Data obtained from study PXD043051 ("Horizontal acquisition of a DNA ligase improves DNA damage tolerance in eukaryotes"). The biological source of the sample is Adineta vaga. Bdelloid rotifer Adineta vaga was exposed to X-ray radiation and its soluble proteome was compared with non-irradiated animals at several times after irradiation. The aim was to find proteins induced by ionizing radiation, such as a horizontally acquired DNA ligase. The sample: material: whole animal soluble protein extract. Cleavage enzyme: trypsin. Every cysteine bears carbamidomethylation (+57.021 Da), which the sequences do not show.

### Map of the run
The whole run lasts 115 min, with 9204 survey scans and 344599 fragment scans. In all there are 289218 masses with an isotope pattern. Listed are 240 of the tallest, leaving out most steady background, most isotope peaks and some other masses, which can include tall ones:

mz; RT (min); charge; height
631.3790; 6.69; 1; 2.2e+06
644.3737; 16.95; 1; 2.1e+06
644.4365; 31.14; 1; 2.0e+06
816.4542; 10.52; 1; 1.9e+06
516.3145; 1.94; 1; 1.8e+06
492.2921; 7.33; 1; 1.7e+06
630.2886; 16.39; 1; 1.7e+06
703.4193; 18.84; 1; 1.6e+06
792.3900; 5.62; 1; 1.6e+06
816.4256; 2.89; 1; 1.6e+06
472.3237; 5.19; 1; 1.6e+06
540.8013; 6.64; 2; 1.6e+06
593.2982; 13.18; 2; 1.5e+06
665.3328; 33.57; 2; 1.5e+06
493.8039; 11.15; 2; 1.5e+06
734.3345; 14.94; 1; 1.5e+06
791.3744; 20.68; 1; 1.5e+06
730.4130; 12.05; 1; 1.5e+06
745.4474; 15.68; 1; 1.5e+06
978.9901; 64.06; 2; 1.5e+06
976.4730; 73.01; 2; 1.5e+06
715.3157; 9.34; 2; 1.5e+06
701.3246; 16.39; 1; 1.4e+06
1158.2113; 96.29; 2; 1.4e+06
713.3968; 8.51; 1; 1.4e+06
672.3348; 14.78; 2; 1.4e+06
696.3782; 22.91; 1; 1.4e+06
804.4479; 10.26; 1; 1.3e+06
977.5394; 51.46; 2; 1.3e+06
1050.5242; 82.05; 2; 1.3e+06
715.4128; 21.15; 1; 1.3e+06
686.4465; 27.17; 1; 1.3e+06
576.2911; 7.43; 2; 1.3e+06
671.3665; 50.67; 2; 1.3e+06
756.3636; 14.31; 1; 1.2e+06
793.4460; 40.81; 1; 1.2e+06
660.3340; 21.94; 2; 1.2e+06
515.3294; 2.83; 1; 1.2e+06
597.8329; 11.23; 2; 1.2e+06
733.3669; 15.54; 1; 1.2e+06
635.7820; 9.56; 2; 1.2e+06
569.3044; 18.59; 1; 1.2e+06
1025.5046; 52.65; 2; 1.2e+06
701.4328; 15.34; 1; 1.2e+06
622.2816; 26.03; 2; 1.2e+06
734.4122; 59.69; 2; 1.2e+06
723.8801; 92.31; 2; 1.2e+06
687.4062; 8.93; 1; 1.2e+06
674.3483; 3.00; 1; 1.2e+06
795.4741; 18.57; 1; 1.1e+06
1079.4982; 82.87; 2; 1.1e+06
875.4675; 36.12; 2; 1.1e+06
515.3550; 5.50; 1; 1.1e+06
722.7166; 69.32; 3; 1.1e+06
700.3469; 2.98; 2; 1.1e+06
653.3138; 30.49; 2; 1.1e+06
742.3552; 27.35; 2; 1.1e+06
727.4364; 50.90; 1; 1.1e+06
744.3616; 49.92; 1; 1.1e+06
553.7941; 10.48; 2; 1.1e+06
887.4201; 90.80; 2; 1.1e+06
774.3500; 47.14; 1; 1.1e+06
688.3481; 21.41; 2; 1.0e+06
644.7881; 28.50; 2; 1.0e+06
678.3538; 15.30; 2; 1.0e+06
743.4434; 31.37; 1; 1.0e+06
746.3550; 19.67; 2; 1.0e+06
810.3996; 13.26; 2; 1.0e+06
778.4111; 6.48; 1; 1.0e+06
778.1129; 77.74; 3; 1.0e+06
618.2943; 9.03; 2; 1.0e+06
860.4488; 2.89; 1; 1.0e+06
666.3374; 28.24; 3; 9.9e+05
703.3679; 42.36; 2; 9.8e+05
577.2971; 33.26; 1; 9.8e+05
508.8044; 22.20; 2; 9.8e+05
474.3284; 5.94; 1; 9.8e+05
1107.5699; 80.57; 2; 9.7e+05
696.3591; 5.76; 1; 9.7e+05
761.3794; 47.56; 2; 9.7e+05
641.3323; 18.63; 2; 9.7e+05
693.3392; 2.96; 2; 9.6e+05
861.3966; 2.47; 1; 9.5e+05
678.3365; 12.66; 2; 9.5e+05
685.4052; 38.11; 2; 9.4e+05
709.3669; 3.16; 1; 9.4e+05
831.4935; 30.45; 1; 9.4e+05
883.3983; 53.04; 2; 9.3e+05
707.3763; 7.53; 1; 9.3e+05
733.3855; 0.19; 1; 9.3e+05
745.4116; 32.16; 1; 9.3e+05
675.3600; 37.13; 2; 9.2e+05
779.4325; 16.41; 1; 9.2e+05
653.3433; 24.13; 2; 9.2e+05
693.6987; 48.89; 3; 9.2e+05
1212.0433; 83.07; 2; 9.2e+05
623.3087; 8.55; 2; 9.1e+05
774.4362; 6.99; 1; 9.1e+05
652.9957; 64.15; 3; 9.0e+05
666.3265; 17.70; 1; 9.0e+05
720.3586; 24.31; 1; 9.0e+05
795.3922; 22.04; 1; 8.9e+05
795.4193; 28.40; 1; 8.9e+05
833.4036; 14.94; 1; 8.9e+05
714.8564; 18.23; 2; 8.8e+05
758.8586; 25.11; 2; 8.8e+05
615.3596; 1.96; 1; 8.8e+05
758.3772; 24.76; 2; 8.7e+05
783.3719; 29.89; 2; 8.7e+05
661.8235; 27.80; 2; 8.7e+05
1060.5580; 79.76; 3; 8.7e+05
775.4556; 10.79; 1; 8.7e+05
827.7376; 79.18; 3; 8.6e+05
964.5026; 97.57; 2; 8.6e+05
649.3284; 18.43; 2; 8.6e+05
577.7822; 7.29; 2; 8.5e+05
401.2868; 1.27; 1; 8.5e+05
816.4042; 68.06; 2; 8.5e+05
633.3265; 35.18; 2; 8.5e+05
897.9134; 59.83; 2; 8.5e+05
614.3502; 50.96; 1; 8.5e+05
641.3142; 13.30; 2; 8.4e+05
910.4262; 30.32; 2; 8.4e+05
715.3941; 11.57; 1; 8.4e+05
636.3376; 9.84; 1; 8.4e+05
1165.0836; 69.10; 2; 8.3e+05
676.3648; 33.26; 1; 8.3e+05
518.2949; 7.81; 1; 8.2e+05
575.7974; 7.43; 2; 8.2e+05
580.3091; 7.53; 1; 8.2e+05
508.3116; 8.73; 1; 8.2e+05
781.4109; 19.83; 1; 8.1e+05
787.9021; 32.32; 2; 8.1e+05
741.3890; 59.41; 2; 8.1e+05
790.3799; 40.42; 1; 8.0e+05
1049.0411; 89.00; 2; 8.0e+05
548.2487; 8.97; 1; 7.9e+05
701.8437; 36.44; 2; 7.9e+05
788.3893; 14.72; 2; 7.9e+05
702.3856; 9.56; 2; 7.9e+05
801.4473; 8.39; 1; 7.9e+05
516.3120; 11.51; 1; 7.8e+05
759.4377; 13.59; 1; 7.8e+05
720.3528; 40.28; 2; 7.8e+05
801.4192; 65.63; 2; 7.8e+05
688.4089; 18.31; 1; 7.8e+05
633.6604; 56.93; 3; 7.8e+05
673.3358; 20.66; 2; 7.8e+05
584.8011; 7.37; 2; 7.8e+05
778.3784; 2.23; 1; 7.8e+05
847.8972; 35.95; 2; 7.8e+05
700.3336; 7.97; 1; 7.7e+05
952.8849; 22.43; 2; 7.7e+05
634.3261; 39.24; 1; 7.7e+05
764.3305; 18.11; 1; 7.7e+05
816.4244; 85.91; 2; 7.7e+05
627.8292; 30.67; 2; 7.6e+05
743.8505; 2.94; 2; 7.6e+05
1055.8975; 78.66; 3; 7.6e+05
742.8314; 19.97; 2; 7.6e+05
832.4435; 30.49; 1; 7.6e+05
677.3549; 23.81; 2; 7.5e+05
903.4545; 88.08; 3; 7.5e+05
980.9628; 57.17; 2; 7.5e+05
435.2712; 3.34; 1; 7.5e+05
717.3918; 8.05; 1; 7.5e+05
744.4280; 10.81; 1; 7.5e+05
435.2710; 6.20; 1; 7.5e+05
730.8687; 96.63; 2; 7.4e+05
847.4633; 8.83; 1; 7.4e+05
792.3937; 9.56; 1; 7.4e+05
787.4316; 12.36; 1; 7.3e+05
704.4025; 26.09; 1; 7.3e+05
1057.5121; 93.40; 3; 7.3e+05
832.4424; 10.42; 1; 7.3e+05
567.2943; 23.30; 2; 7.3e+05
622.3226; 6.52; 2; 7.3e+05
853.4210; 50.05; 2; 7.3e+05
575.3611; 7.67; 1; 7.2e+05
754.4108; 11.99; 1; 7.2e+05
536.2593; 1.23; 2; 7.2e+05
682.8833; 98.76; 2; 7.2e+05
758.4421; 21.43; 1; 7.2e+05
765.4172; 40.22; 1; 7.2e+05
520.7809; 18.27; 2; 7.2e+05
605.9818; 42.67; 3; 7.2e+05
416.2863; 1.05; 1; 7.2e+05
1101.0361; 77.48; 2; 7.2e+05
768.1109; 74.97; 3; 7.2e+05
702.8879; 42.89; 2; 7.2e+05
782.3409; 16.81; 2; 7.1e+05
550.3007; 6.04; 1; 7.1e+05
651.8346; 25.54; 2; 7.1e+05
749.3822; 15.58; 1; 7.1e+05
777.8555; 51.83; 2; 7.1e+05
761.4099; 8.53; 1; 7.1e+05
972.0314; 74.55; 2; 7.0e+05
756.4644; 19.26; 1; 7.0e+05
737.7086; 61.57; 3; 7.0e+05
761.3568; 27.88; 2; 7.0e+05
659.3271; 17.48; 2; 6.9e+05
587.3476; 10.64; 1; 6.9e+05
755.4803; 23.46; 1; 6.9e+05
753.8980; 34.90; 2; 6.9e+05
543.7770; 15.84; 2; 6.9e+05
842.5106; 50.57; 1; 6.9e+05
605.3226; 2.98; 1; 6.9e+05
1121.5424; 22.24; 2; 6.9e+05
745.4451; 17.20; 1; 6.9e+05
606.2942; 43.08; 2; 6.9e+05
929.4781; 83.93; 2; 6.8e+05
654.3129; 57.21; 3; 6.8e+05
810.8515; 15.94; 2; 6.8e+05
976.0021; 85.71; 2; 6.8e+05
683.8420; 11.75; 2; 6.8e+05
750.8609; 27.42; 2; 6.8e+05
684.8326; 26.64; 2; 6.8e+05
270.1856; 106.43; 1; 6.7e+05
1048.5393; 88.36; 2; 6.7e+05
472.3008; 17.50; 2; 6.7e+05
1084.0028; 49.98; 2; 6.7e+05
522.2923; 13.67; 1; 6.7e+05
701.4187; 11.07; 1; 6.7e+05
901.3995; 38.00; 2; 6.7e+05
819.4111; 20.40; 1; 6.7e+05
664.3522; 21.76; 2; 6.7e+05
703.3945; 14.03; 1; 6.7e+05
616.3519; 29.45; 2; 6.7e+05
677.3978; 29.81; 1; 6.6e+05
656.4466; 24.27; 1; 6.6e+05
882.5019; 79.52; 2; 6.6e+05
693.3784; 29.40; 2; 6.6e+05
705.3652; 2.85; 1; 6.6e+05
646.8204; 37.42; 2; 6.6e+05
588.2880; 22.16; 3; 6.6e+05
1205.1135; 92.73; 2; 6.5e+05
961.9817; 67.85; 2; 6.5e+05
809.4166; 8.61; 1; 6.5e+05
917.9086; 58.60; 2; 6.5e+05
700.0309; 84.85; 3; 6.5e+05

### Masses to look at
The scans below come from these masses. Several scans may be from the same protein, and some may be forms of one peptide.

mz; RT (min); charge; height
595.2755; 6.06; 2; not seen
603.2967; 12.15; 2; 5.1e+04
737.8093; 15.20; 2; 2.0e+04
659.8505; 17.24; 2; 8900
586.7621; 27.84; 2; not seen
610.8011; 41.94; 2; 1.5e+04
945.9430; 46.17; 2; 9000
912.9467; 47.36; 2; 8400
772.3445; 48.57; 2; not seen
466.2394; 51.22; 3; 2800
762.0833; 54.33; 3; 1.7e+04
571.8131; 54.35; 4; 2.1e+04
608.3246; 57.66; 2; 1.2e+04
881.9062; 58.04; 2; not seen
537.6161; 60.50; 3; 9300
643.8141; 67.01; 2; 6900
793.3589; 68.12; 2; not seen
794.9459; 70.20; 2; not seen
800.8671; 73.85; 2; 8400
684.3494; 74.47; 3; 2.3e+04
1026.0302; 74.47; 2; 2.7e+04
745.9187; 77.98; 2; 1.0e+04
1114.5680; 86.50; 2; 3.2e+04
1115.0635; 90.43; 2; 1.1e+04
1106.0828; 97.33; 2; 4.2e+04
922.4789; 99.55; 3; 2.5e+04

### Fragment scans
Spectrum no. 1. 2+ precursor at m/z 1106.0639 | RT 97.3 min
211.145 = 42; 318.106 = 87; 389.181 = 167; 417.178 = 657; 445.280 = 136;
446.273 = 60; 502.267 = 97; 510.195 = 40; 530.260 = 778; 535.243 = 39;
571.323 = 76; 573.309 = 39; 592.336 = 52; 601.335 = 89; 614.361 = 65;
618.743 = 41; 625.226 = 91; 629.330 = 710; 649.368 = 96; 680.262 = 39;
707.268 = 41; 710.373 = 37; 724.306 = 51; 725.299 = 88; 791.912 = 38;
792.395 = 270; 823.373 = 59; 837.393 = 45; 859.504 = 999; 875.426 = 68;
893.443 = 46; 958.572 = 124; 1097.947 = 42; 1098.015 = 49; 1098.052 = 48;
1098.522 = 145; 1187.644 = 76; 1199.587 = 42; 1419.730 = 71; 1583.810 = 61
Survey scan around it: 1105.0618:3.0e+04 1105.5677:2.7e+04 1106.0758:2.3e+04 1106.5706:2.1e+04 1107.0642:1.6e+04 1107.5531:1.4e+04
Proposed sequence: YN(-nh3)GVIVYTMNDVPLGFGVAAK, 0.70
Source protein: 60S ribosome subunit biogenesis protein NIP7 homolog (IZO911_LOCUS27191, A0A814UL63, Adineta steineri), if the peptide is right
Annotation: y9 at 859.504, b5 at 530.260, b6 at 629.330, b4 at 417.178, b7 at 792.395, a4 at 389.181, y5 at 445.280, y10 at 958.572, a5 at 502.267, y7 at 649.368, a6 at 601.335, b3 at 318.106, int. PLGFGV at 571.323, y12 at 1187.644, y14 at 1419.730, b8-H2O at 875.426, b8 at 893.443, int. PL at 211.145, y14 2+ at 710.373

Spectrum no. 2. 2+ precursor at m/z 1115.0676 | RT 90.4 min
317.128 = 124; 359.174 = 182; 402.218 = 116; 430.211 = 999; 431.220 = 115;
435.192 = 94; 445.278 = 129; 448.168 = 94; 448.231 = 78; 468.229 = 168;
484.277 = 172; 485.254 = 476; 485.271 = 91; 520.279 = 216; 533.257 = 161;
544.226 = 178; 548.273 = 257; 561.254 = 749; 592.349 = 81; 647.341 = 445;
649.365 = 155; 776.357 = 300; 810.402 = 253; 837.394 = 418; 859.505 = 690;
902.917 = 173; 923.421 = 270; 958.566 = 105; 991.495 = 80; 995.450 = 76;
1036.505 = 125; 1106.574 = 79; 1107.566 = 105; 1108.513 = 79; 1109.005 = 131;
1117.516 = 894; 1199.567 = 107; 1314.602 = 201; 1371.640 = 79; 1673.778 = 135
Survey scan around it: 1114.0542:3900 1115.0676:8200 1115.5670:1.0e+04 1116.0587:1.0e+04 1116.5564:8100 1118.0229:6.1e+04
Proposed sequence: YN(deam)GVIVYTMNDVPLGFGVAAK, 0.85
Source protein: 60S ribosome subunit biogenesis protein NIP7 homolog (IZO911_LOCUS27191, A0A814UL63, Adineta steineri)
Annotation: y9 at 859.505, b6 at 647.341, b5 at 548.273, b7 at 810.402, a5 at 520.279, y7 at 649.365, y5 at 445.278, y10 at 958.566, b4 at 435.192, y6 at 592.349, prec-NH3 2+ at 1106.574

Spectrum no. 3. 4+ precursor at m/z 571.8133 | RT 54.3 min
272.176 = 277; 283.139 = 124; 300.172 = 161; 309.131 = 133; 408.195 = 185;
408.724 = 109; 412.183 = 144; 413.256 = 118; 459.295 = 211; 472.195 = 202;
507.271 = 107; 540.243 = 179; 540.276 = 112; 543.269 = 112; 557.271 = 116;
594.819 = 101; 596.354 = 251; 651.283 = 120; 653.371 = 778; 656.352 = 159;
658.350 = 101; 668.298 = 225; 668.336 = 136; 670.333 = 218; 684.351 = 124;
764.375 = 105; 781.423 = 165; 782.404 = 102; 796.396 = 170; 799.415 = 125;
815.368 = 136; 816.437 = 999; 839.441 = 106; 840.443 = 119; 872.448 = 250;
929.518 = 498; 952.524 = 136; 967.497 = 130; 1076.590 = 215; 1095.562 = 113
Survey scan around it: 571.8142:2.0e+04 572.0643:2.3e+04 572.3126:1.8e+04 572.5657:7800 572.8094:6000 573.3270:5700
Proposed sequence: no reliable match

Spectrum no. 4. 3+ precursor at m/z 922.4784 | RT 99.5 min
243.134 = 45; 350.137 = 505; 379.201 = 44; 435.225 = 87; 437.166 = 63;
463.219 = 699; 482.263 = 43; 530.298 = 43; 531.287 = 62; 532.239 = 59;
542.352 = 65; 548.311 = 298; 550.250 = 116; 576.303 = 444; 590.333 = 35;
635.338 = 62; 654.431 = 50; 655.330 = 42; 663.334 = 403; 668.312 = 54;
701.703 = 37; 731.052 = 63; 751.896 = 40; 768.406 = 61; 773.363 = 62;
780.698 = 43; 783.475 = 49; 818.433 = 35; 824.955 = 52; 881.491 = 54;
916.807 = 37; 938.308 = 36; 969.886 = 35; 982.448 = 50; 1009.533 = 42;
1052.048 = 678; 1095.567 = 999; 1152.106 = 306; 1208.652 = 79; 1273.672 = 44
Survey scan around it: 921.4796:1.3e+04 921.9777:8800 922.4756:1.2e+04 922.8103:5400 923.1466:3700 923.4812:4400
Proposed sequence: GYELISPEDLLNAAVHMEELGLPVR, 0.90
Source protein: a variant or close relative of Vacuolar protein-sorting-associated protein 36 (EDS130_LOCUS30486, A0A813SU51, Adineta ricciae)
Annotation: y20 2+ at 1095.567, b4 at 463.219, y19 2+ at 1052.048, b3 at 350.137, b5 at 576.303, b6 at 663.334, y21 2+ at 1152.106, a5 at 548.311, a4 at 435.225, y22 2+ at 1208.652, a6 at 635.338, y14 2+ at 768.406, y16 2+ at 881.491, y15 2+ at 824.955, y6 at 654.431, y7 at 783.475, int. EL at 243.134, prec-NH3 3+ at 916.807

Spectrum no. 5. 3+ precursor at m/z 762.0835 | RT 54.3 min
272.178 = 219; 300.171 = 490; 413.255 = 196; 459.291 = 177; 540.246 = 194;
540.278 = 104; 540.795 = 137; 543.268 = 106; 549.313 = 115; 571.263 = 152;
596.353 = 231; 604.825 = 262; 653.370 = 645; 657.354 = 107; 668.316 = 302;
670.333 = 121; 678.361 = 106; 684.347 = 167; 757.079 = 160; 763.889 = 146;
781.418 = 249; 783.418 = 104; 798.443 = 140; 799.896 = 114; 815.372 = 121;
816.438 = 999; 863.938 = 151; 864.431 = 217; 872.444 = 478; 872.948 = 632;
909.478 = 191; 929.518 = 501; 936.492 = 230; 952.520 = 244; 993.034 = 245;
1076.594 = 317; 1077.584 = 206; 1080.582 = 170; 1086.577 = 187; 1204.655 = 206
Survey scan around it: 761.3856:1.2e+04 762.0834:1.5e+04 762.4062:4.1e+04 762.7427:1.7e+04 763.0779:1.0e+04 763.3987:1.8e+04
Proposed sequence: no peptide assigned

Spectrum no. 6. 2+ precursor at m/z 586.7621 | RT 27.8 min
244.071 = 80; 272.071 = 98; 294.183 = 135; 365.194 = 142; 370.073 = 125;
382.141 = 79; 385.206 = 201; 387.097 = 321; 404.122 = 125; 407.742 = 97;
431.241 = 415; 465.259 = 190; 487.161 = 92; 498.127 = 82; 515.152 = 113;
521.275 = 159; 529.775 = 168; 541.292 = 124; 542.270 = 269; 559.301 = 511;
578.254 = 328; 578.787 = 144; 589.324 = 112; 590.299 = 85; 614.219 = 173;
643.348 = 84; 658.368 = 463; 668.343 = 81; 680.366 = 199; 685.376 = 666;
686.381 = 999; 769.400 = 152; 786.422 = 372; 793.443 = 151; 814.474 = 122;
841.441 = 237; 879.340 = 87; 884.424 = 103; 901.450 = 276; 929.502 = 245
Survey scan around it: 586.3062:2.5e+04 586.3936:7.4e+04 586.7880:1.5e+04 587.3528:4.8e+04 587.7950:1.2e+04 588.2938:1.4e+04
Proposed sequence: CQ(-nh3)DQVQHFK, 0.75
Source protein: Uncharacterized protein (EDS130_LOCUS6559, A0A813V1P5, Adineta ricciae), if the peptide is right
Annotation: y4 at 559.301, y5 at 658.368, y3 at 431.241, y6 at 786.422, prec-NH3 2+ at 578.254, b3 at 387.097, y7 at 901.450, y4-NH3 at 542.270, y6-NH3 2+ at 385.206, b5 at 614.219, y6-NH3 at 769.400, int. VQH at 365.194, y2 at 294.183, b3-NH3 at 370.073, b4 at 515.152, y7-NH3 at 884.424, b2 at 272.071, a4 at 487.161, b7 at 879.340, b4-NH3 at 498.127, a2 at 244.071

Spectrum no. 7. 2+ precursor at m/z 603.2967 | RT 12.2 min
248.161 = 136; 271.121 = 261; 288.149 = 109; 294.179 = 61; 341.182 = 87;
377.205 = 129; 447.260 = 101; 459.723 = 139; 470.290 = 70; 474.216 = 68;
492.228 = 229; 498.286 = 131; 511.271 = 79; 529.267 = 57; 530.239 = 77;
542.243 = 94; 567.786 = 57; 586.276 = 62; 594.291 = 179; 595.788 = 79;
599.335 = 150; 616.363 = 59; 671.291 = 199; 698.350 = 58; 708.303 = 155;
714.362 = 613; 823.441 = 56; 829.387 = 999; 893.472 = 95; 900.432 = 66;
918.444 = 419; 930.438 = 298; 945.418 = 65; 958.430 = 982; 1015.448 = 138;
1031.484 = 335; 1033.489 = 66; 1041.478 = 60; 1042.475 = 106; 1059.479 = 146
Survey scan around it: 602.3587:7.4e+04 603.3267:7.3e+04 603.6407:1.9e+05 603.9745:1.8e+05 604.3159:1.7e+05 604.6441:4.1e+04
Proposed sequence: MRPLTDDETK, 0.99
Source protein: 60S ribosome subunit biogenesis protein NIP7 homolog (IZO911_LOCUS27191, A0A814UL63, Adineta steineri)
Annotation: b7 at 829.387, b8 at 958.430, b6 at 714.362, y8 at 918.444, a9 at 1031.484, a8 at 930.438, b2-NH3 at 271.121, y4 at 492.228, int. PLTDDE at 671.291, prec-H2O 2+ at 594.291, y6 at 708.303, b5 at 599.335, b9 at 1059.479, y8 2+ at 459.723, y2 at 248.161, b4 at 498.286, y3 at 377.205, b2 at 288.149, int. PLTDD at 542.243, b9 2+ at 530.239, a4 at 470.290, y4-H2O at 474.216, y8-H2O at 900.432, b9-H2O at 1041.478, y9-NH3 2+ at 529.267

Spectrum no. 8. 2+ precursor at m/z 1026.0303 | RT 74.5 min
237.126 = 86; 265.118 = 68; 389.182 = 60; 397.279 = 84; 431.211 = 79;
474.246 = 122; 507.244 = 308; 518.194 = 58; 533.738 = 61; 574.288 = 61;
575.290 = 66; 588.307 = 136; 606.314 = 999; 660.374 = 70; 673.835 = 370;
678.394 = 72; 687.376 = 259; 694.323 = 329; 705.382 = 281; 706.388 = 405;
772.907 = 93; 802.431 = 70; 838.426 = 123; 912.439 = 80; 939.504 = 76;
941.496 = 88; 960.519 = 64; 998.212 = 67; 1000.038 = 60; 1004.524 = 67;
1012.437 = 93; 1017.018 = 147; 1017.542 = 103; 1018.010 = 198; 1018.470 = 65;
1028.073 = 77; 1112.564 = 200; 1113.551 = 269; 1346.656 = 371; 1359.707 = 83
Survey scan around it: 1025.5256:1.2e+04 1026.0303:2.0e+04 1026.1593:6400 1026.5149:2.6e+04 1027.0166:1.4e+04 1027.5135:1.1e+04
Proposed sequence: TYIEVVPHPWFYGSISR, 0.90
Source protein: Uncharacterized protein (EDS130_LOCUS6559, A0A813V1P5, Adineta ricciae)
Annotation: b5 at 606.314, y11 at 1346.656, y11 2+ at 673.835, b4 at 507.244, b6 at 705.382, b6-H2O at 687.376, y9 at 1112.564, prec-H2O 2+ at 1017.018, b5-H2O at 588.307, y13 2+ at 772.907, a2 at 237.126, int. PWF at 431.211, b8 at 939.504, b7 at 802.431, b2 at 265.118

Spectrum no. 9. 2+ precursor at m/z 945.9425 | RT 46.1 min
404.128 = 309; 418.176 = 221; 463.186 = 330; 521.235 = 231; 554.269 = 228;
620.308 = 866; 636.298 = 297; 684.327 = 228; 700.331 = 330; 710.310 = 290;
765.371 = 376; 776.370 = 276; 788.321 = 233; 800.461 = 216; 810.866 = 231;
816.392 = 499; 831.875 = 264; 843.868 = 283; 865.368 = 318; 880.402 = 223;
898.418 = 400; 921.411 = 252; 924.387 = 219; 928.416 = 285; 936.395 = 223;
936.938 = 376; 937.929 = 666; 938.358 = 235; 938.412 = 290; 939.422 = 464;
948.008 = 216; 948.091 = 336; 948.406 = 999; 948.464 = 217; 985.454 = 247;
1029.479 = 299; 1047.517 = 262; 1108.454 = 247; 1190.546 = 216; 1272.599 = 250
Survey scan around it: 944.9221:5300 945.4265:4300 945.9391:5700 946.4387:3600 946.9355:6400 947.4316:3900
Proposed sequence: none found

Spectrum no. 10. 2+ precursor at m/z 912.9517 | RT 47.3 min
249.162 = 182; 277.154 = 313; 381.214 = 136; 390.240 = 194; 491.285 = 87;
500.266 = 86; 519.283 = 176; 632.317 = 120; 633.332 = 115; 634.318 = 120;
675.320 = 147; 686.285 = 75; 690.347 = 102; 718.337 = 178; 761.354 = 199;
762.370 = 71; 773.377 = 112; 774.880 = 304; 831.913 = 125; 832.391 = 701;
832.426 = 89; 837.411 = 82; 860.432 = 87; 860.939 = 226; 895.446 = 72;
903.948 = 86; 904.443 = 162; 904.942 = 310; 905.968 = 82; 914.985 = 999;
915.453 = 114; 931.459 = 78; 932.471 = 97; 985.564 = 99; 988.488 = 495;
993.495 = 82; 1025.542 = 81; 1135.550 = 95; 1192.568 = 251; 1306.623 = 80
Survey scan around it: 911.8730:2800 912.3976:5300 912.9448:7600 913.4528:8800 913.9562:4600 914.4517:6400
Proposed sequence: YIIENGFGVAENHYAK, 0.99
Source protein: Uncharacterized protein (EDS130_LOCUS20891, A0A814QCC4, Adineta ricciae)
Annotation: y7 at 832.391, y9 at 988.488, b2 at 277.154, prec-NH3 2+ M+1 at 904.942, y14 2+ at 774.880, y11 at 1192.568, y6 at 761.354, b3 at 390.240, a2 at 249.162, y13 2+ at 718.337, b4 at 519.283, prec-NH3 2+ at 904.443, y3 at 381.214, y5 at 632.317, b5 at 633.332, b6 at 690.347, y10 at 1135.550, a4 at 491.285, prec-H2O 2+ at 903.948, y4-H2O at 500.266, b7 at 837.411, b9 at 993.495, y12 at 1306.623, y8 at 931.459

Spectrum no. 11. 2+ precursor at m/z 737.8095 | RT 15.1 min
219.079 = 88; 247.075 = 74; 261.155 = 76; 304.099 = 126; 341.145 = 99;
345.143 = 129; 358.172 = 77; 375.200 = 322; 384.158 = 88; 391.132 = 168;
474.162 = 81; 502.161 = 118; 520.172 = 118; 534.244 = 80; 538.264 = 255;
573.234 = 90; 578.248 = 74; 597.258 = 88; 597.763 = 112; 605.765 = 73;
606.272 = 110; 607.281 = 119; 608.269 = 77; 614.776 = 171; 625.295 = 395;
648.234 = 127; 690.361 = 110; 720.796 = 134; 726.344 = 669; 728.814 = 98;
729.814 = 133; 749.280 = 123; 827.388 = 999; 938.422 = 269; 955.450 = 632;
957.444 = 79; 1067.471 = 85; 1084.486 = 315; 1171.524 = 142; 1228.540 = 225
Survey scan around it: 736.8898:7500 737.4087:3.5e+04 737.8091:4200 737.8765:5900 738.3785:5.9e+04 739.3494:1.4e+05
Proposed sequence: unassigned

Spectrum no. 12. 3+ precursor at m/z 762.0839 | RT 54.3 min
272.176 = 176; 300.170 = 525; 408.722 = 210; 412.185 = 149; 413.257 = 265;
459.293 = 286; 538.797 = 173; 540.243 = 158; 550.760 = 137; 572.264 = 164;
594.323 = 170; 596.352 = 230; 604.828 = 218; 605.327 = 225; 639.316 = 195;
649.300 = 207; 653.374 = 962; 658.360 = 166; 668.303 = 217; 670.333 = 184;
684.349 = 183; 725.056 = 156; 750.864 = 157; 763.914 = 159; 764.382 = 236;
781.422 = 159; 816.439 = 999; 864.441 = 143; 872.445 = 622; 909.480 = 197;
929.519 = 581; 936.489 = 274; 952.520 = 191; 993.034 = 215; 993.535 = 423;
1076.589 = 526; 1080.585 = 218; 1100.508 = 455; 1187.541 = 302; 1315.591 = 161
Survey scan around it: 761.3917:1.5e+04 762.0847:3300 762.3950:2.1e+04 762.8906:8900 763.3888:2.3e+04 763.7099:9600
Proposed sequence: not identified

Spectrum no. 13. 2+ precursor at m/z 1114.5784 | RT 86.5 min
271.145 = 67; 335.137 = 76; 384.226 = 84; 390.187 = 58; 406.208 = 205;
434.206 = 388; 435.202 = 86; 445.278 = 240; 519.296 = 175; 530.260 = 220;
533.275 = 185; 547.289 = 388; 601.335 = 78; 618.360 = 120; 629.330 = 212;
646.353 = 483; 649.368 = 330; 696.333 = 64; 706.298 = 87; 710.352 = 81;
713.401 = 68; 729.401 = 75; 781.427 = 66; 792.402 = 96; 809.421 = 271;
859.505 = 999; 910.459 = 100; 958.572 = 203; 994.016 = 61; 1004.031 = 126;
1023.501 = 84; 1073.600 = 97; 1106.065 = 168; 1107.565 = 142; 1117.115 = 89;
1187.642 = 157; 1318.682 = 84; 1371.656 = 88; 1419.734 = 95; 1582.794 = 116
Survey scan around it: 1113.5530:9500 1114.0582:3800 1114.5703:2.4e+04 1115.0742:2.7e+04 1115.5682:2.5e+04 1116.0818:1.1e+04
Against scan 2, the neutral mass is about 0.98 Da lighter. Recurring here: scan 2's y5, y7, y9 and y10. Shifted by that mass: that scan's b4 to 434.206, b5 to 547.289, b6 to 646.353, b7 to 809.421.
Proposed sequence: YNGVIVYTMNDVPLGFGVAAK, 0.99
Source protein: 60S ribosome subunit biogenesis protein NIP7 homolog (IZO911_LOCUS27191, A0A814UL63, Adineta steineri)
Annotation: y9 at 859.505, b6 at 646.353, b5 at 547.289, b4 at 434.206, y7 at 649.368, b7 at 809.421, y5 at 445.278, b5-NH3 at 530.260, b6-NH3 at 629.330, a4 at 406.208, y10 at 958.572, a5 at 519.296, prec-NH3 2+ at 1106.065, y12 at 1187.642, a6 at 618.360, y15 at 1582.794, y11 at 1073.600, b7-NH3 at 792.402, y14 at 1419.734, b9-H2O at 1023.501, int. NGVI at 384.226, y13 at 1318.682, b3 at 335.137, a7 at 781.427

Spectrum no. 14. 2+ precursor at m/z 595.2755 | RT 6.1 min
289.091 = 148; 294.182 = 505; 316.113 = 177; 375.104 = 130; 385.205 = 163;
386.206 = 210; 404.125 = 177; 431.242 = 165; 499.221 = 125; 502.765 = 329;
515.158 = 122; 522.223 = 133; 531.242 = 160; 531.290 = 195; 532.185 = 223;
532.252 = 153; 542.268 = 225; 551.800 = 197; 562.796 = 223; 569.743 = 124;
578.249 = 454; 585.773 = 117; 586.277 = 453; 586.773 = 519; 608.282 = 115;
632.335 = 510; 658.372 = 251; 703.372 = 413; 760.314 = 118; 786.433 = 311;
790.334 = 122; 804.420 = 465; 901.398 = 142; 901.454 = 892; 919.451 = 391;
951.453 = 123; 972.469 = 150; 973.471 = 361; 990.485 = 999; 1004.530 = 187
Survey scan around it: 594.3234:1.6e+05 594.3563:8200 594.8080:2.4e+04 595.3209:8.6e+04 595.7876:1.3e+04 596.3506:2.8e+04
Proposed sequence: CQDQVQHFK, 0.99
Source protein: Uncharacterized protein (EDS130_LOCUS6559, A0A813V1P5, Adineta ricciae)
Annotation: y7 at 901.454, prec-H2O 2+ M+1 at 586.773, y2 at 294.182, prec-H2O 2+ at 586.277, y6 at 786.433, y5 at 658.372, y4-NH3 at 542.268, b4 at 532.185, b3 at 404.125, y3 at 431.242, y6-NH3 2+ at 385.205, b8 2+ at 522.223, b4-NH3 at 515.158

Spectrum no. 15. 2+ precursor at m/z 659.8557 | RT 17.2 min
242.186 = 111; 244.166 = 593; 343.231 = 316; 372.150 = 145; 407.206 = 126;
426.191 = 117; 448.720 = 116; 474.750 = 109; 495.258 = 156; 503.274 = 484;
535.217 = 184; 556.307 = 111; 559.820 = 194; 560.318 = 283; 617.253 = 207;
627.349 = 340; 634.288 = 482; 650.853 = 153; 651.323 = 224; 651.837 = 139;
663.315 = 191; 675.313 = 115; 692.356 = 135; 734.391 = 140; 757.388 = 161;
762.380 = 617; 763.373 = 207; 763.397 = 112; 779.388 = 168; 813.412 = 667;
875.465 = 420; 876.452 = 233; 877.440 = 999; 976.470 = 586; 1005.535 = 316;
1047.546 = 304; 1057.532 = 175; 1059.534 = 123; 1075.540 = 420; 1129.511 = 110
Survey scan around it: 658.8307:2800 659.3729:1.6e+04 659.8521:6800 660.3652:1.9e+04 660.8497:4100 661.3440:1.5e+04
Proposed sequence: AELKGQEGYVPK, 0.99
Source protein: Uncharacterized protein (EDS130_LOCUS6559, A0A813V1P5, Adineta ricciae)
Annotation: y8 at 877.440, b8 at 813.412, y2 at 244.166, b9 at 976.470, y9 2+ at 503.274, b10 at 1075.540, b6 at 627.349, y3 at 343.231, y9 at 1005.535, a10 at 1047.546, y10 2+ at 559.820, b10-H2O at 1057.532, prec-H2O 2+ at 650.853, int. GQEG at 372.150, y6 at 692.356, b8 2+ at 407.206, int. LK at 242.186

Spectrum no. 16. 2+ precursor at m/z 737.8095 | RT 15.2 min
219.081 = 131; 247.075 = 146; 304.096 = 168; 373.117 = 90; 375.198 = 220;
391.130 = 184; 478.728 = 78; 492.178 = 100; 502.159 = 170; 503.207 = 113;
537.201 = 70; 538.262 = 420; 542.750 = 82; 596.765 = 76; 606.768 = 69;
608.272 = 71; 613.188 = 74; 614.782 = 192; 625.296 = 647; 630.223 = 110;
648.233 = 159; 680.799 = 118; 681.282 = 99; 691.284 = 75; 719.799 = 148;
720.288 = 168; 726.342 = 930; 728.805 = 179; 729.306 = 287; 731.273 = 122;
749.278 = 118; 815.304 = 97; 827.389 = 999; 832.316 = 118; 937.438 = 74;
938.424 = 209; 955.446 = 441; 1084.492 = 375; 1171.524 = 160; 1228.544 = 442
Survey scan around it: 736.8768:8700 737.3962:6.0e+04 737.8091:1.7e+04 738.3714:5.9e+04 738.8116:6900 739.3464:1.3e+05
Proposed sequence: none found

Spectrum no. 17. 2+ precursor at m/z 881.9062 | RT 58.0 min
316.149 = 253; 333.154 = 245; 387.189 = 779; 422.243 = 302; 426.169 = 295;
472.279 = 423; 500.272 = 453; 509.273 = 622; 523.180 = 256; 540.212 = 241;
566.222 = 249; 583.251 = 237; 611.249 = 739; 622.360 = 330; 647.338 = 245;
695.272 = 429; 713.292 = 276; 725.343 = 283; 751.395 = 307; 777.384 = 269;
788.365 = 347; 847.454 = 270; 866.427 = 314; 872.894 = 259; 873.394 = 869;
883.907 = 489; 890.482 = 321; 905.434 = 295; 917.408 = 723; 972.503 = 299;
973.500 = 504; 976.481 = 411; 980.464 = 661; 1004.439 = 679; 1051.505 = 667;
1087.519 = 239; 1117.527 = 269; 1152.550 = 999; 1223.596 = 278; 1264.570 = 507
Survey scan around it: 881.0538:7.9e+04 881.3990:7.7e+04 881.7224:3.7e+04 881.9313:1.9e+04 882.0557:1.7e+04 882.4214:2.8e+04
Proposed sequence: YDFNATANDELSFQK, 0.99
Source protein: Uncharacterized protein (EDS130_LOCUS6559, A0A813V1P5, Adineta ricciae)
Annotation: y10 at 1152.550, prec-NH3 2+ at 873.394, b5 at 611.249, y9 at 1051.505, y8 at 980.464, y4 at 509.273, b6-NH3 at 695.272, y5 at 622.360, y7 at 866.427, y6 at 751.395, y3 at 422.243, b3 at 426.169, y11 at 1223.596, prec-H2O 2+ at 872.894, b4-NH3 at 523.180, b4 at 540.212, a5 at 583.251

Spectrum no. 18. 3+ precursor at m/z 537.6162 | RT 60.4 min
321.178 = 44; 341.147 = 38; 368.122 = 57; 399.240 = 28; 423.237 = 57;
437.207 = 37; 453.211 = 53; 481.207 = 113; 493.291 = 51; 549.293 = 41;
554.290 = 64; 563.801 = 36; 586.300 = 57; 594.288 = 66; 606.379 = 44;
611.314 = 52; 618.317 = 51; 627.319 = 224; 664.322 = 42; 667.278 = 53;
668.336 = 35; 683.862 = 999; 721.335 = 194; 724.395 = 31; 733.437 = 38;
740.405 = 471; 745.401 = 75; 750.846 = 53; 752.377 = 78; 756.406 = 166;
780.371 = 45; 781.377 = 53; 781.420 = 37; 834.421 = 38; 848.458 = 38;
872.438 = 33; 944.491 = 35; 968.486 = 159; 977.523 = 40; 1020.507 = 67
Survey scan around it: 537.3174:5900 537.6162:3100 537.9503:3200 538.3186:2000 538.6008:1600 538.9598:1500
Proposed sequence: MLLERPDGLYTFR, 0.99
Source protein: 60S ribosome subunit biogenesis protein NIP7 homolog (IZO911_LOCUS27191, A0A814UL63, Adineta steineri)
Annotation: y11 2+ at 683.862, y10 2+ at 627.319, y6 at 756.406, y8 at 968.486, y3 at 423.237, y4 at 586.300, y10-H2O 2+ at 618.317

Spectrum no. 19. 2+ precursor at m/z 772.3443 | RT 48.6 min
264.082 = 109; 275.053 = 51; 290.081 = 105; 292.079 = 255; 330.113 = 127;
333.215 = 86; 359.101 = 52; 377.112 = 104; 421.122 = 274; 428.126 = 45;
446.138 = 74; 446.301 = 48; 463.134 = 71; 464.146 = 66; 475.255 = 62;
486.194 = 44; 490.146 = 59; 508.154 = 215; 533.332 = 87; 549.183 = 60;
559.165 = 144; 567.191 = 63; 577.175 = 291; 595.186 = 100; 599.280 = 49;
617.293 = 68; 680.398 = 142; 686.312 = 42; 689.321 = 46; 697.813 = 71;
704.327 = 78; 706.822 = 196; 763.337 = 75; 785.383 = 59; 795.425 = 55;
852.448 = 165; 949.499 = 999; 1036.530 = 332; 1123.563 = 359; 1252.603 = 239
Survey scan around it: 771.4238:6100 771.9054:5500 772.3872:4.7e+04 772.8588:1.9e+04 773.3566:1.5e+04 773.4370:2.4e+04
Proposed sequence: MCESSPGDFSLSVK, 0.99
Source protein: Uncharacterized protein (EDS130_LOCUS6559, A0A813V1P5, Adineta ricciae)
Annotation: y9 at 949.499, y11 at 1123.563, y10 at 1036.530, b5-H2O at 577.175, b3 at 421.122, b2 at 292.079, y12 at 1252.603, b4 at 508.154, y13 2+ at 706.822, y8 at 852.448, y6 at 680.398, a2 at 264.082, int. CE at 290.081, int. CES at 377.112, b5 at 595.186, y5 at 533.332, y3 at 333.215, prec-H2O 2+ at 763.337, y13-H2O 2+ at 697.813, int. PGDFSL at 617.293, int. CESS at 464.146, a5 at 567.191, y9 2+ at 475.255, b4-H2O at 490.146, y7 at 795.425, int. CES-H2O at 359.101, y4 at 446.301

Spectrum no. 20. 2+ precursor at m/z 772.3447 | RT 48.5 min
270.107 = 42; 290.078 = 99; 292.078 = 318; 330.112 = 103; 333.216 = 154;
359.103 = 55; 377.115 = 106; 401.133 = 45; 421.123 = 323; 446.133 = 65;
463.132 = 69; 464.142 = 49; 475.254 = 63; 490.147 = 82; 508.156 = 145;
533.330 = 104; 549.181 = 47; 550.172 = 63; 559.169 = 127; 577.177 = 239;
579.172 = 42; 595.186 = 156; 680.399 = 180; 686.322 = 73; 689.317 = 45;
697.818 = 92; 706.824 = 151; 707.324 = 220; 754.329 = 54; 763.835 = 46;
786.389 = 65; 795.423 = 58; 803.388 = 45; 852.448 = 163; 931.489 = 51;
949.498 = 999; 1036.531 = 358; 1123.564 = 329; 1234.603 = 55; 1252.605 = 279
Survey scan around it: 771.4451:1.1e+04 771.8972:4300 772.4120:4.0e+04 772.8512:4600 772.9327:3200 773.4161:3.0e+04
The same precursor as scan 19 and at about the same time. Shared peaks include scan 19's y7, y8, y9, y9 2+, y10, y11, y12 and y13 2+.
Proposed sequence: MCESSPGDFSLSVK, 0.99
Source protein: Uncharacterized protein (EDS130_LOCUS6559, A0A813V1P5, Adineta ricciae)
Annotation: y9 at 949.498, y10 at 1036.531, y11 at 1123.564, b3 at 421.123, b2 at 292.078, y12 at 1252.605, b5-H2O at 577.177, y13 2+ M+1 at 707.324, y6 at 680.399, y8 at 852.448, b5 at 595.186, y3 at 333.216, y13 2+ at 706.824, b4 at 508.156, int. CES at 377.115, y5 at 533.330, int. CE at 290.078, y13-H2O 2+ at 697.818, b4-H2O at 490.147, y9 2+ at 475.254, y7 at 795.423, y12-H2O at 1234.603, int. CES-H2O at 359.103, y9-H2O at 931.489, int. CESS at 464.142, prec-NH3 2+ at 763.835, int. PGD at 270.107

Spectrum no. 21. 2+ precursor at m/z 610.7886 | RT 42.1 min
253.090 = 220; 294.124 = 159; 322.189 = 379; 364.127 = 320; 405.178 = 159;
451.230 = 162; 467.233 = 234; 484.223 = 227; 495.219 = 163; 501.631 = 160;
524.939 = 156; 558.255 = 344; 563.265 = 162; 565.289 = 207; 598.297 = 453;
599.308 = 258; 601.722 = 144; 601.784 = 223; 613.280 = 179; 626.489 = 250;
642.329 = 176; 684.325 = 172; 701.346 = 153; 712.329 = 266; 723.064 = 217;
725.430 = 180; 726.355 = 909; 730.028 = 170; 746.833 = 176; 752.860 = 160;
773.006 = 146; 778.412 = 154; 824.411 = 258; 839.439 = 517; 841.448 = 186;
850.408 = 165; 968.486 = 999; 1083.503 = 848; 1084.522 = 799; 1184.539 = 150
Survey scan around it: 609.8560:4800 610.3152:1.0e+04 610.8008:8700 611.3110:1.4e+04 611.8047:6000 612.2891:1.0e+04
Proposed sequence: HDEIQFEFR, 0.99
Source protein: Vacuolar protein-sorting-associated protein 36 (EDS130_LOCUS30486, A0A813SU51, Adineta ricciae)
Annotation: y7 at 968.486, y5 at 726.355, y8 at 1083.503, y6 at 839.439, y4 at 598.297, y2 at 322.189, b3-H2O at 364.127, prec-H2O 2+ at 601.784, b2 at 253.090, b4 at 495.219, y3 at 451.230, int. QFE at 405.178

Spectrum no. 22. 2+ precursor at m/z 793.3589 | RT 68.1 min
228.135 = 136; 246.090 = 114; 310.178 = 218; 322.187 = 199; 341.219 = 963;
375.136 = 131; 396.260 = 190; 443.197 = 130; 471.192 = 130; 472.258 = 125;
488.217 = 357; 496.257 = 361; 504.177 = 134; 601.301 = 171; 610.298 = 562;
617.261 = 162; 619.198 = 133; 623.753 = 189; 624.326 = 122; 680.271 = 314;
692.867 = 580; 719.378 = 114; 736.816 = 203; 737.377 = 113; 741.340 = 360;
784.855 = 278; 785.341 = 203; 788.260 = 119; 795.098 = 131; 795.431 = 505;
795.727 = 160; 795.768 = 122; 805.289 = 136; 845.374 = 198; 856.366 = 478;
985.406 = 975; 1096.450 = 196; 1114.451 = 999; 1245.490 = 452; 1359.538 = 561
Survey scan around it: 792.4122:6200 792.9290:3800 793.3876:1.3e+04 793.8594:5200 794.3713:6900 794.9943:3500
Proposed sequence: ILNMEEDMNWYK, 0.99
Source protein: a variant or close relative of Uncharacterized protein (EDS130_LOCUS6559, A0A813V1P5, Adineta ricciae)
Annotation: y8 at 1114.451, y7 at 985.406, b3 at 341.219, y4 at 610.298, y10 at 1359.538, y6 at 856.366, y9 at 1245.490, y3 at 496.257, y5 at 741.340, int. LNME at 488.217, y10 2+ at 680.271, y2 at 310.178, y11 2+ at 736.816, b7 at 845.374, y8-H2O at 1096.450, b5 at 601.301, int. LN at 228.135, int. NMEE at 504.177, int. NME at 375.136, b4 at 472.258, int. NM at 246.090

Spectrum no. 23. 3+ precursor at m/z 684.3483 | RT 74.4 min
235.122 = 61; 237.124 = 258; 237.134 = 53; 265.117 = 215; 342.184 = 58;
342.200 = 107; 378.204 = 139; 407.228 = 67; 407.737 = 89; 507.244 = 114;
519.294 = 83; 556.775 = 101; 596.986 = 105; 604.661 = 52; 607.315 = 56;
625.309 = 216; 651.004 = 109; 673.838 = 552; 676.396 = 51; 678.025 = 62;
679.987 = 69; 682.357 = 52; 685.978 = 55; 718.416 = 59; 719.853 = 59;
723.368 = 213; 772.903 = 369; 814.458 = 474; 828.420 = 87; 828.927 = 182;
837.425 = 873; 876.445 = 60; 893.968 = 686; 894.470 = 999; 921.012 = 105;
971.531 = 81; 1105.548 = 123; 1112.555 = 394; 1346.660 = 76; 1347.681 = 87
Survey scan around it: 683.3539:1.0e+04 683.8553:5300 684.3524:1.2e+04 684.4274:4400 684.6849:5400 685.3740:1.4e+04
The same neutral mass as scan 8, in a different charge state and at about the same time. Recurring here: scan 8's b2, b4, y9, y11, y11 2+ and y13 2+.
Proposed sequence: TYIEVVPHPWFYGSISR, 0.99
Source protein: Uncharacterized protein (EDS130_LOCUS6559, A0A813V1P5, Adineta ricciae)
Annotation: y15 2+ M+1 at 894.470, y14 2+ at 837.425, y15 2+ at 893.968, y11 2+ at 673.838, y9 at 1112.555, y13 2+ at 772.903, a2 at 237.124, y10 2+ at 625.309, b2 at 265.117, y12 2+ at 723.368, b3 at 378.204, b4 at 507.244, int. IEV at 342.200, y9 2+ at 556.775, y14-H2O 2+ at 828.420, y5 at 519.294, y11 at 1346.660, y6 at 682.357

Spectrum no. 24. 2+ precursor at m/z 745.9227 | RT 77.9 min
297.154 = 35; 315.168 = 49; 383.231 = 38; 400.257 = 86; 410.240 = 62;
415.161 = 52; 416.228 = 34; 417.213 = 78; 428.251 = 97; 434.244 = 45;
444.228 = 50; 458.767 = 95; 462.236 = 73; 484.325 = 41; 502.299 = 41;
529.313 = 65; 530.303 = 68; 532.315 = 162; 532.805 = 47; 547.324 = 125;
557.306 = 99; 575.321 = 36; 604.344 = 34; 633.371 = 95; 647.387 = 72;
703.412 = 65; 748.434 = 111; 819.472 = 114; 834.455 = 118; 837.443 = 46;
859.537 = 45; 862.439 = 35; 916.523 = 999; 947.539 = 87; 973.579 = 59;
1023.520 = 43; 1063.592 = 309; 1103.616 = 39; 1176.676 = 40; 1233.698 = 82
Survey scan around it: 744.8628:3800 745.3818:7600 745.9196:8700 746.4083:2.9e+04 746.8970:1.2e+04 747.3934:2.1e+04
Proposed sequence: GTVGLFPATYVRPL, 0.99
Source protein: Uncharacterized protein (EDS130_LOCUS6559, A0A813V1P5, Adineta ricciae)
Annotation: y8 at 916.523, y9 at 1063.592, a6 at 547.324, y7 at 819.472, y6 at 748.434, b6-H2O at 557.306, b5 at 428.251, y8 2+ at 458.767, a5 at 400.257, y11 at 1233.698, int. FPAT at 417.213, y5 at 647.387, y7 2+ at 410.240, b4 at 315.168, y4 at 484.325, y10 at 1176.676, b6 at 575.321, b4-H2O at 297.154

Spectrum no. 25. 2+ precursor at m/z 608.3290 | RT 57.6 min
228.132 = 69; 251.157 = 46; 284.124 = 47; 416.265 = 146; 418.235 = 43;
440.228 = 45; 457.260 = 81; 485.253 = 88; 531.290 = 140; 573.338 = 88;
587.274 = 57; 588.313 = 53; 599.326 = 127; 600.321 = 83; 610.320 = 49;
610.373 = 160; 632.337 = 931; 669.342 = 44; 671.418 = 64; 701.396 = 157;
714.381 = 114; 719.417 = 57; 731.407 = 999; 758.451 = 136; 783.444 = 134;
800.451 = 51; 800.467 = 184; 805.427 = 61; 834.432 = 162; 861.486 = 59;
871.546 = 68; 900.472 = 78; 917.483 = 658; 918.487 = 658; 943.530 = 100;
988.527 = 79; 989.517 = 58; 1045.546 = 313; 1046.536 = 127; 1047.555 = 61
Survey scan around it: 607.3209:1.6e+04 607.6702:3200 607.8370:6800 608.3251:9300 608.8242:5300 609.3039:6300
Proposed sequence: GLGAWVTDIQR, 0.99
Source protein: Major facilitator superfamily (MFS) profile domain-containing protein (BJG266_LOCUS33748, A0A815FPG5, Adineta steineri)
Annotation: y6 at 731.407, y5 at 632.337, y7 at 917.483, y7 M+1 at 918.487, y9 at 1045.546, y3 at 416.265, y4 at 531.290, prec-H2O 2+ at 599.326, y6-NH3 at 714.381, b5 at 485.253, a5 at 457.260, y8 at 988.527, y7-NH3 at 900.472, b3 at 228.132

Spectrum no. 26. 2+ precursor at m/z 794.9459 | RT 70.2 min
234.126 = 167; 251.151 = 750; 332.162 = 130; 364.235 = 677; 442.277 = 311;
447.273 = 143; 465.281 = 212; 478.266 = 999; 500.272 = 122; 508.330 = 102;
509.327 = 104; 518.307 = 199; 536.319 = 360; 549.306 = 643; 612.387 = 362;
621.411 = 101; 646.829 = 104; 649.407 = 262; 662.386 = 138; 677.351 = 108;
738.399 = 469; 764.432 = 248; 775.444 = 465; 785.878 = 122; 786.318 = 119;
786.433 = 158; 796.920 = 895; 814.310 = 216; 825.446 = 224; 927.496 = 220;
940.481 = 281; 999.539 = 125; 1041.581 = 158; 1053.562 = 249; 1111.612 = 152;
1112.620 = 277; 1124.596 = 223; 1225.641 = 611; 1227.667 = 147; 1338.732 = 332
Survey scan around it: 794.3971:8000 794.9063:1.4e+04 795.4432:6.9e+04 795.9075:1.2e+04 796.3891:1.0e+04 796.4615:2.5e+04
Proposed sequence: unassigned

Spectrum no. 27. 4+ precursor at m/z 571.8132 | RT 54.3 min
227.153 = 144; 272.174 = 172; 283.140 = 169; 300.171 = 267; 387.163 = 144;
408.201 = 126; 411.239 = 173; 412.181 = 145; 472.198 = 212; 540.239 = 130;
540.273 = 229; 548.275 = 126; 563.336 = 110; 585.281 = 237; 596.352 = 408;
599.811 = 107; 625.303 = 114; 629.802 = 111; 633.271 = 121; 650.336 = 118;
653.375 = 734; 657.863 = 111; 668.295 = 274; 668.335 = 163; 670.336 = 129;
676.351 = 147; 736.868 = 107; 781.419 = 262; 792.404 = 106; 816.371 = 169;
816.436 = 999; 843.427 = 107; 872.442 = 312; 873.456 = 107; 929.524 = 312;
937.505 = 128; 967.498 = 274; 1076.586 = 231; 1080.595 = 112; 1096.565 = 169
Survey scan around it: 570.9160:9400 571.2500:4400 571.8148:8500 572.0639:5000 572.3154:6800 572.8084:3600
Proposed sequence: unidentified

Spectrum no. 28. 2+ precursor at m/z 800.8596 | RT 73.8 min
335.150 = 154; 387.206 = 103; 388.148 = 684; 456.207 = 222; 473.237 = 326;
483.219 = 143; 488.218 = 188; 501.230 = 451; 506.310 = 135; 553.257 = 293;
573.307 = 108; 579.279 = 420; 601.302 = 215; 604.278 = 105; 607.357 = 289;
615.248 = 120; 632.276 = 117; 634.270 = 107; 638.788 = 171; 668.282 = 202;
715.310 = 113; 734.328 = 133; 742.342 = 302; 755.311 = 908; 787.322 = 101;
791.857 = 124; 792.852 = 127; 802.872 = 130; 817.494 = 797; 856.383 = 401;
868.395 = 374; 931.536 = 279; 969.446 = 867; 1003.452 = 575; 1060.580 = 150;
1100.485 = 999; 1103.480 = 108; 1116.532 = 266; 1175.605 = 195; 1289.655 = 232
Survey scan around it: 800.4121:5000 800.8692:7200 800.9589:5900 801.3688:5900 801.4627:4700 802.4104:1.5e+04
Proposed sequence: DTNGIMTLSDAFCR, 0.99
Source protein: Vacuolar protein-sorting-associated protein 36 (EDS130_LOCUS30486, A0A813SU51, Adineta ricciae)
Annotation: y9 at 1100.485, y6 at 755.311, y8 at 969.446, b4 at 388.148, b5 at 501.230, y7 at 868.395, a5 at 473.237, y4 at 553.257, y5 at 668.282, y2 at 335.150, b5-H2O at 483.219, prec-H2O 2+ at 791.857, b6-NH3 at 615.248, b6 at 632.276, b7-H2O at 715.310, a6 at 604.278

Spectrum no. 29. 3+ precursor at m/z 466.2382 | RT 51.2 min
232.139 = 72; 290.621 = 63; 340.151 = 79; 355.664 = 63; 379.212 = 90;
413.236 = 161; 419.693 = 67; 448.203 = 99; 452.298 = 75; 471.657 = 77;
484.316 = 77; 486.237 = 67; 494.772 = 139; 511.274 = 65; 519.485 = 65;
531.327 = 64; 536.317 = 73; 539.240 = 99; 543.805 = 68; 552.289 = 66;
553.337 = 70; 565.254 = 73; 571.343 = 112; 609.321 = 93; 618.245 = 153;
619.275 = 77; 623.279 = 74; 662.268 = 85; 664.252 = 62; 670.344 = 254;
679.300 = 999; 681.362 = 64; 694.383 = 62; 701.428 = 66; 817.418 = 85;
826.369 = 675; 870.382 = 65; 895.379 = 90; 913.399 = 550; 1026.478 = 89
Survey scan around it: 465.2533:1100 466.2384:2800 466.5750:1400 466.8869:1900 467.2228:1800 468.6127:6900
Proposed sequence: KELLSFGT(-h2o)CFGR, 0.90
Source protein: 60S ribosome subunit biogenesis protein NIP7 homolog (IZO911_LOCUS27191, A0A814UL63, Adineta steineri)
Annotation: y6 at 679.300, y7 at 826.369, y8 at 913.399, b5 at 571.343, y8-H2O 2+ at 448.203, y4 at 539.240, y3 at 379.212, y8-H2O at 895.379, y9 at 1026.478, y6-NH3 at 662.268, y6 2+ at 340.151, b4 at 484.316, y2 at 232.139, b5-H2O at 553.337

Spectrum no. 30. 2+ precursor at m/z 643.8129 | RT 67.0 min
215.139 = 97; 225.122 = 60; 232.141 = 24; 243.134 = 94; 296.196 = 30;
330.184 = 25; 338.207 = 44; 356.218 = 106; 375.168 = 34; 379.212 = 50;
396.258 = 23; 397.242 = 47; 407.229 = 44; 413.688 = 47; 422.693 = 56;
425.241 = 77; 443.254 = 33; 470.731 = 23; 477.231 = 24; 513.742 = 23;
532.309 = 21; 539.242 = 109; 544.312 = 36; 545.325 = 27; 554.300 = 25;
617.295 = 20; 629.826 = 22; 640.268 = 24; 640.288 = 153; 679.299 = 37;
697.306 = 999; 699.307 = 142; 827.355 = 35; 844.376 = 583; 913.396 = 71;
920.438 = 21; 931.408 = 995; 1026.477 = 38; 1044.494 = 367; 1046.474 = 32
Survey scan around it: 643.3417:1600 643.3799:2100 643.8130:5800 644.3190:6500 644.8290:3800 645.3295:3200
Relative to scan 29, the neutral mass is about 110.08 Da lighter. Shared peaks include scan 29's y2, y3 and y4.
Proposed sequence: ELLSFGTCFGR, 0.99
Source protein: 60S ribosome subunit biogenesis protein NIP7 homolog (IZO911_LOCUS27191, A0A814UL63, Adineta steineri)
Annotation: y6 at 697.306, y8 at 931.408, y7 at 844.376, y9 at 1044.494, y5 at 640.288, y4 at 539.242, b3 at 356.218, a2 at 215.139, b2 at 243.134, b4-H2O at 425.241, y8-H2O at 913.396, b2-H2O at 225.122, y7 2+ at 422.693, y3 at 379.212, y7-H2O 2+ at 413.688, b3-H2O at 338.207, y9-H2O at 1026.477, y6-H2O at 679.299, y7-NH3 at 827.355, b4 at 443.254, y2 at 232.141, y9-H2O 2+ at 513.742

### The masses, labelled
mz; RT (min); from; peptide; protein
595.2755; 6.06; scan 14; CQDQVQHFK; Uncharacterized protein (A0A813V1P5)
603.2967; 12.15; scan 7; MRPLTDDETK; 60S ribosome subunit biogenesis protein NIP7 homolog (A0A814UL63)
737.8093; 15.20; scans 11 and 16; unassigned; -
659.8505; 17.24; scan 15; AELKGQEGYVPK; Uncharacterized protein (A0A813V1P5)
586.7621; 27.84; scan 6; CQ(-nh3)DQVQHFK (uncertain); Uncharacterized protein (A0A813V1P5), if the peptide is right
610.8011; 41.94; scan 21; HDEIQFEFR; Vacuolar protein-sorting-associated protein 36 (A0A813SU51)
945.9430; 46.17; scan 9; unassigned; -
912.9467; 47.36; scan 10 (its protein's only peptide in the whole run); YIIENGFGVAENHYAK; Uncharacterized protein (A0A814QCC4) (rests on one peptide)
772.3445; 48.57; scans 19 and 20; MCESSPGDFSLSVK; Uncharacterized protein (A0A813V1P5)
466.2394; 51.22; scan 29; KELLSFGT(-h2o)CFGR; 60S ribosome subunit biogenesis protein NIP7 homolog (A0A814UL63)
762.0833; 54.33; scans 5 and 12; unassigned; -
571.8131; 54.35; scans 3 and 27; unassigned; -
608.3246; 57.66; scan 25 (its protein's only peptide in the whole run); GLGAWVTDIQR; Major facilitator superfamily (MFS) profile domain-containing protein (A0A815FPG5) (rests on one peptide)
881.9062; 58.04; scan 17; YDFNATANDELSFQK; Uncharacterized protein (A0A813V1P5)
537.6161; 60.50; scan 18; MLLERPDGLYTFR; 60S ribosome subunit biogenesis protein NIP7 homolog (A0A814UL63)
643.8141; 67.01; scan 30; ELLSFGTCFGR; 60S ribosome subunit biogenesis protein NIP7 homolog (A0A814UL63)
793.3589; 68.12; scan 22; ILNMEEDMNWYK; a variant or close relative of Uncharacterized protein (A0A813V1P5)
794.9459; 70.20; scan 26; unassigned; -
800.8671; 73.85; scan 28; DTNGIMTLSDAFCR; Vacuolar protein-sorting-associated protein 36 (A0A813SU51)
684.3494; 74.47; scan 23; TYIEVVPHPWFYGSISR; Uncharacterized protein (A0A813V1P5)
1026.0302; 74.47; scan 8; TYIEVVPHPWFYGSISR; Uncharacterized protein (A0A813V1P5)
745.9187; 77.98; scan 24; GTVGLFPATYVRPL; Uncharacterized protein (A0A813V1P5)
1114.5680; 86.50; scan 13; YNGVIVYTMNDVPLGFGVAAK; 60S ribosome subunit biogenesis protein NIP7 homolog (A0A814UL63)
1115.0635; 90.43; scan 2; YN(deam)GVIVYTMNDVPLGFGVAAK; 60S ribosome subunit biogenesis protein NIP7 homolog (A0A814UL63)
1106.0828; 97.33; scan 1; YN(-nh3)GVIVYTMNDVPLGFGVAAK (uncertain); 60S ribosome subunit biogenesis protein NIP7 homolog (A0A814UL63), if the peptide is right
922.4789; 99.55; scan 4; GYELISPEDLLNAAVHMEELGLPVR; a variant or close relative of Vacuolar protein-sorting-associated protein 36 (A0A813SU51)

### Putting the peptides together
- Scans 2, 7, 13, 18, 29 and 30: 5 peptides of 60S ribosome subunit biogenesis protein NIP7 homolog (IZO911_LOCUS27191, A0A814UL63, Adineta steineri). These scans cover residues 1-10, 26-38, 61-72 and 128-148 of its 180 residues. Scan 1 may belong here too.
- Scans 4, 21 and 28: 3 peptides of Vacuolar protein-sorting-associated protein 36 (EDS130_LOCUS30486, A0A813SU51, Adineta ricciae) or of its close relatives.
- Scans 8, 14, 15, 17, 19, 20, 22, 23 and 24: 7 peptides of Uncharacterized protein (EDS130_LOCUS6559, A0A813V1P5, Adineta ricciae) or of its close relatives. Scan 6 may belong here too.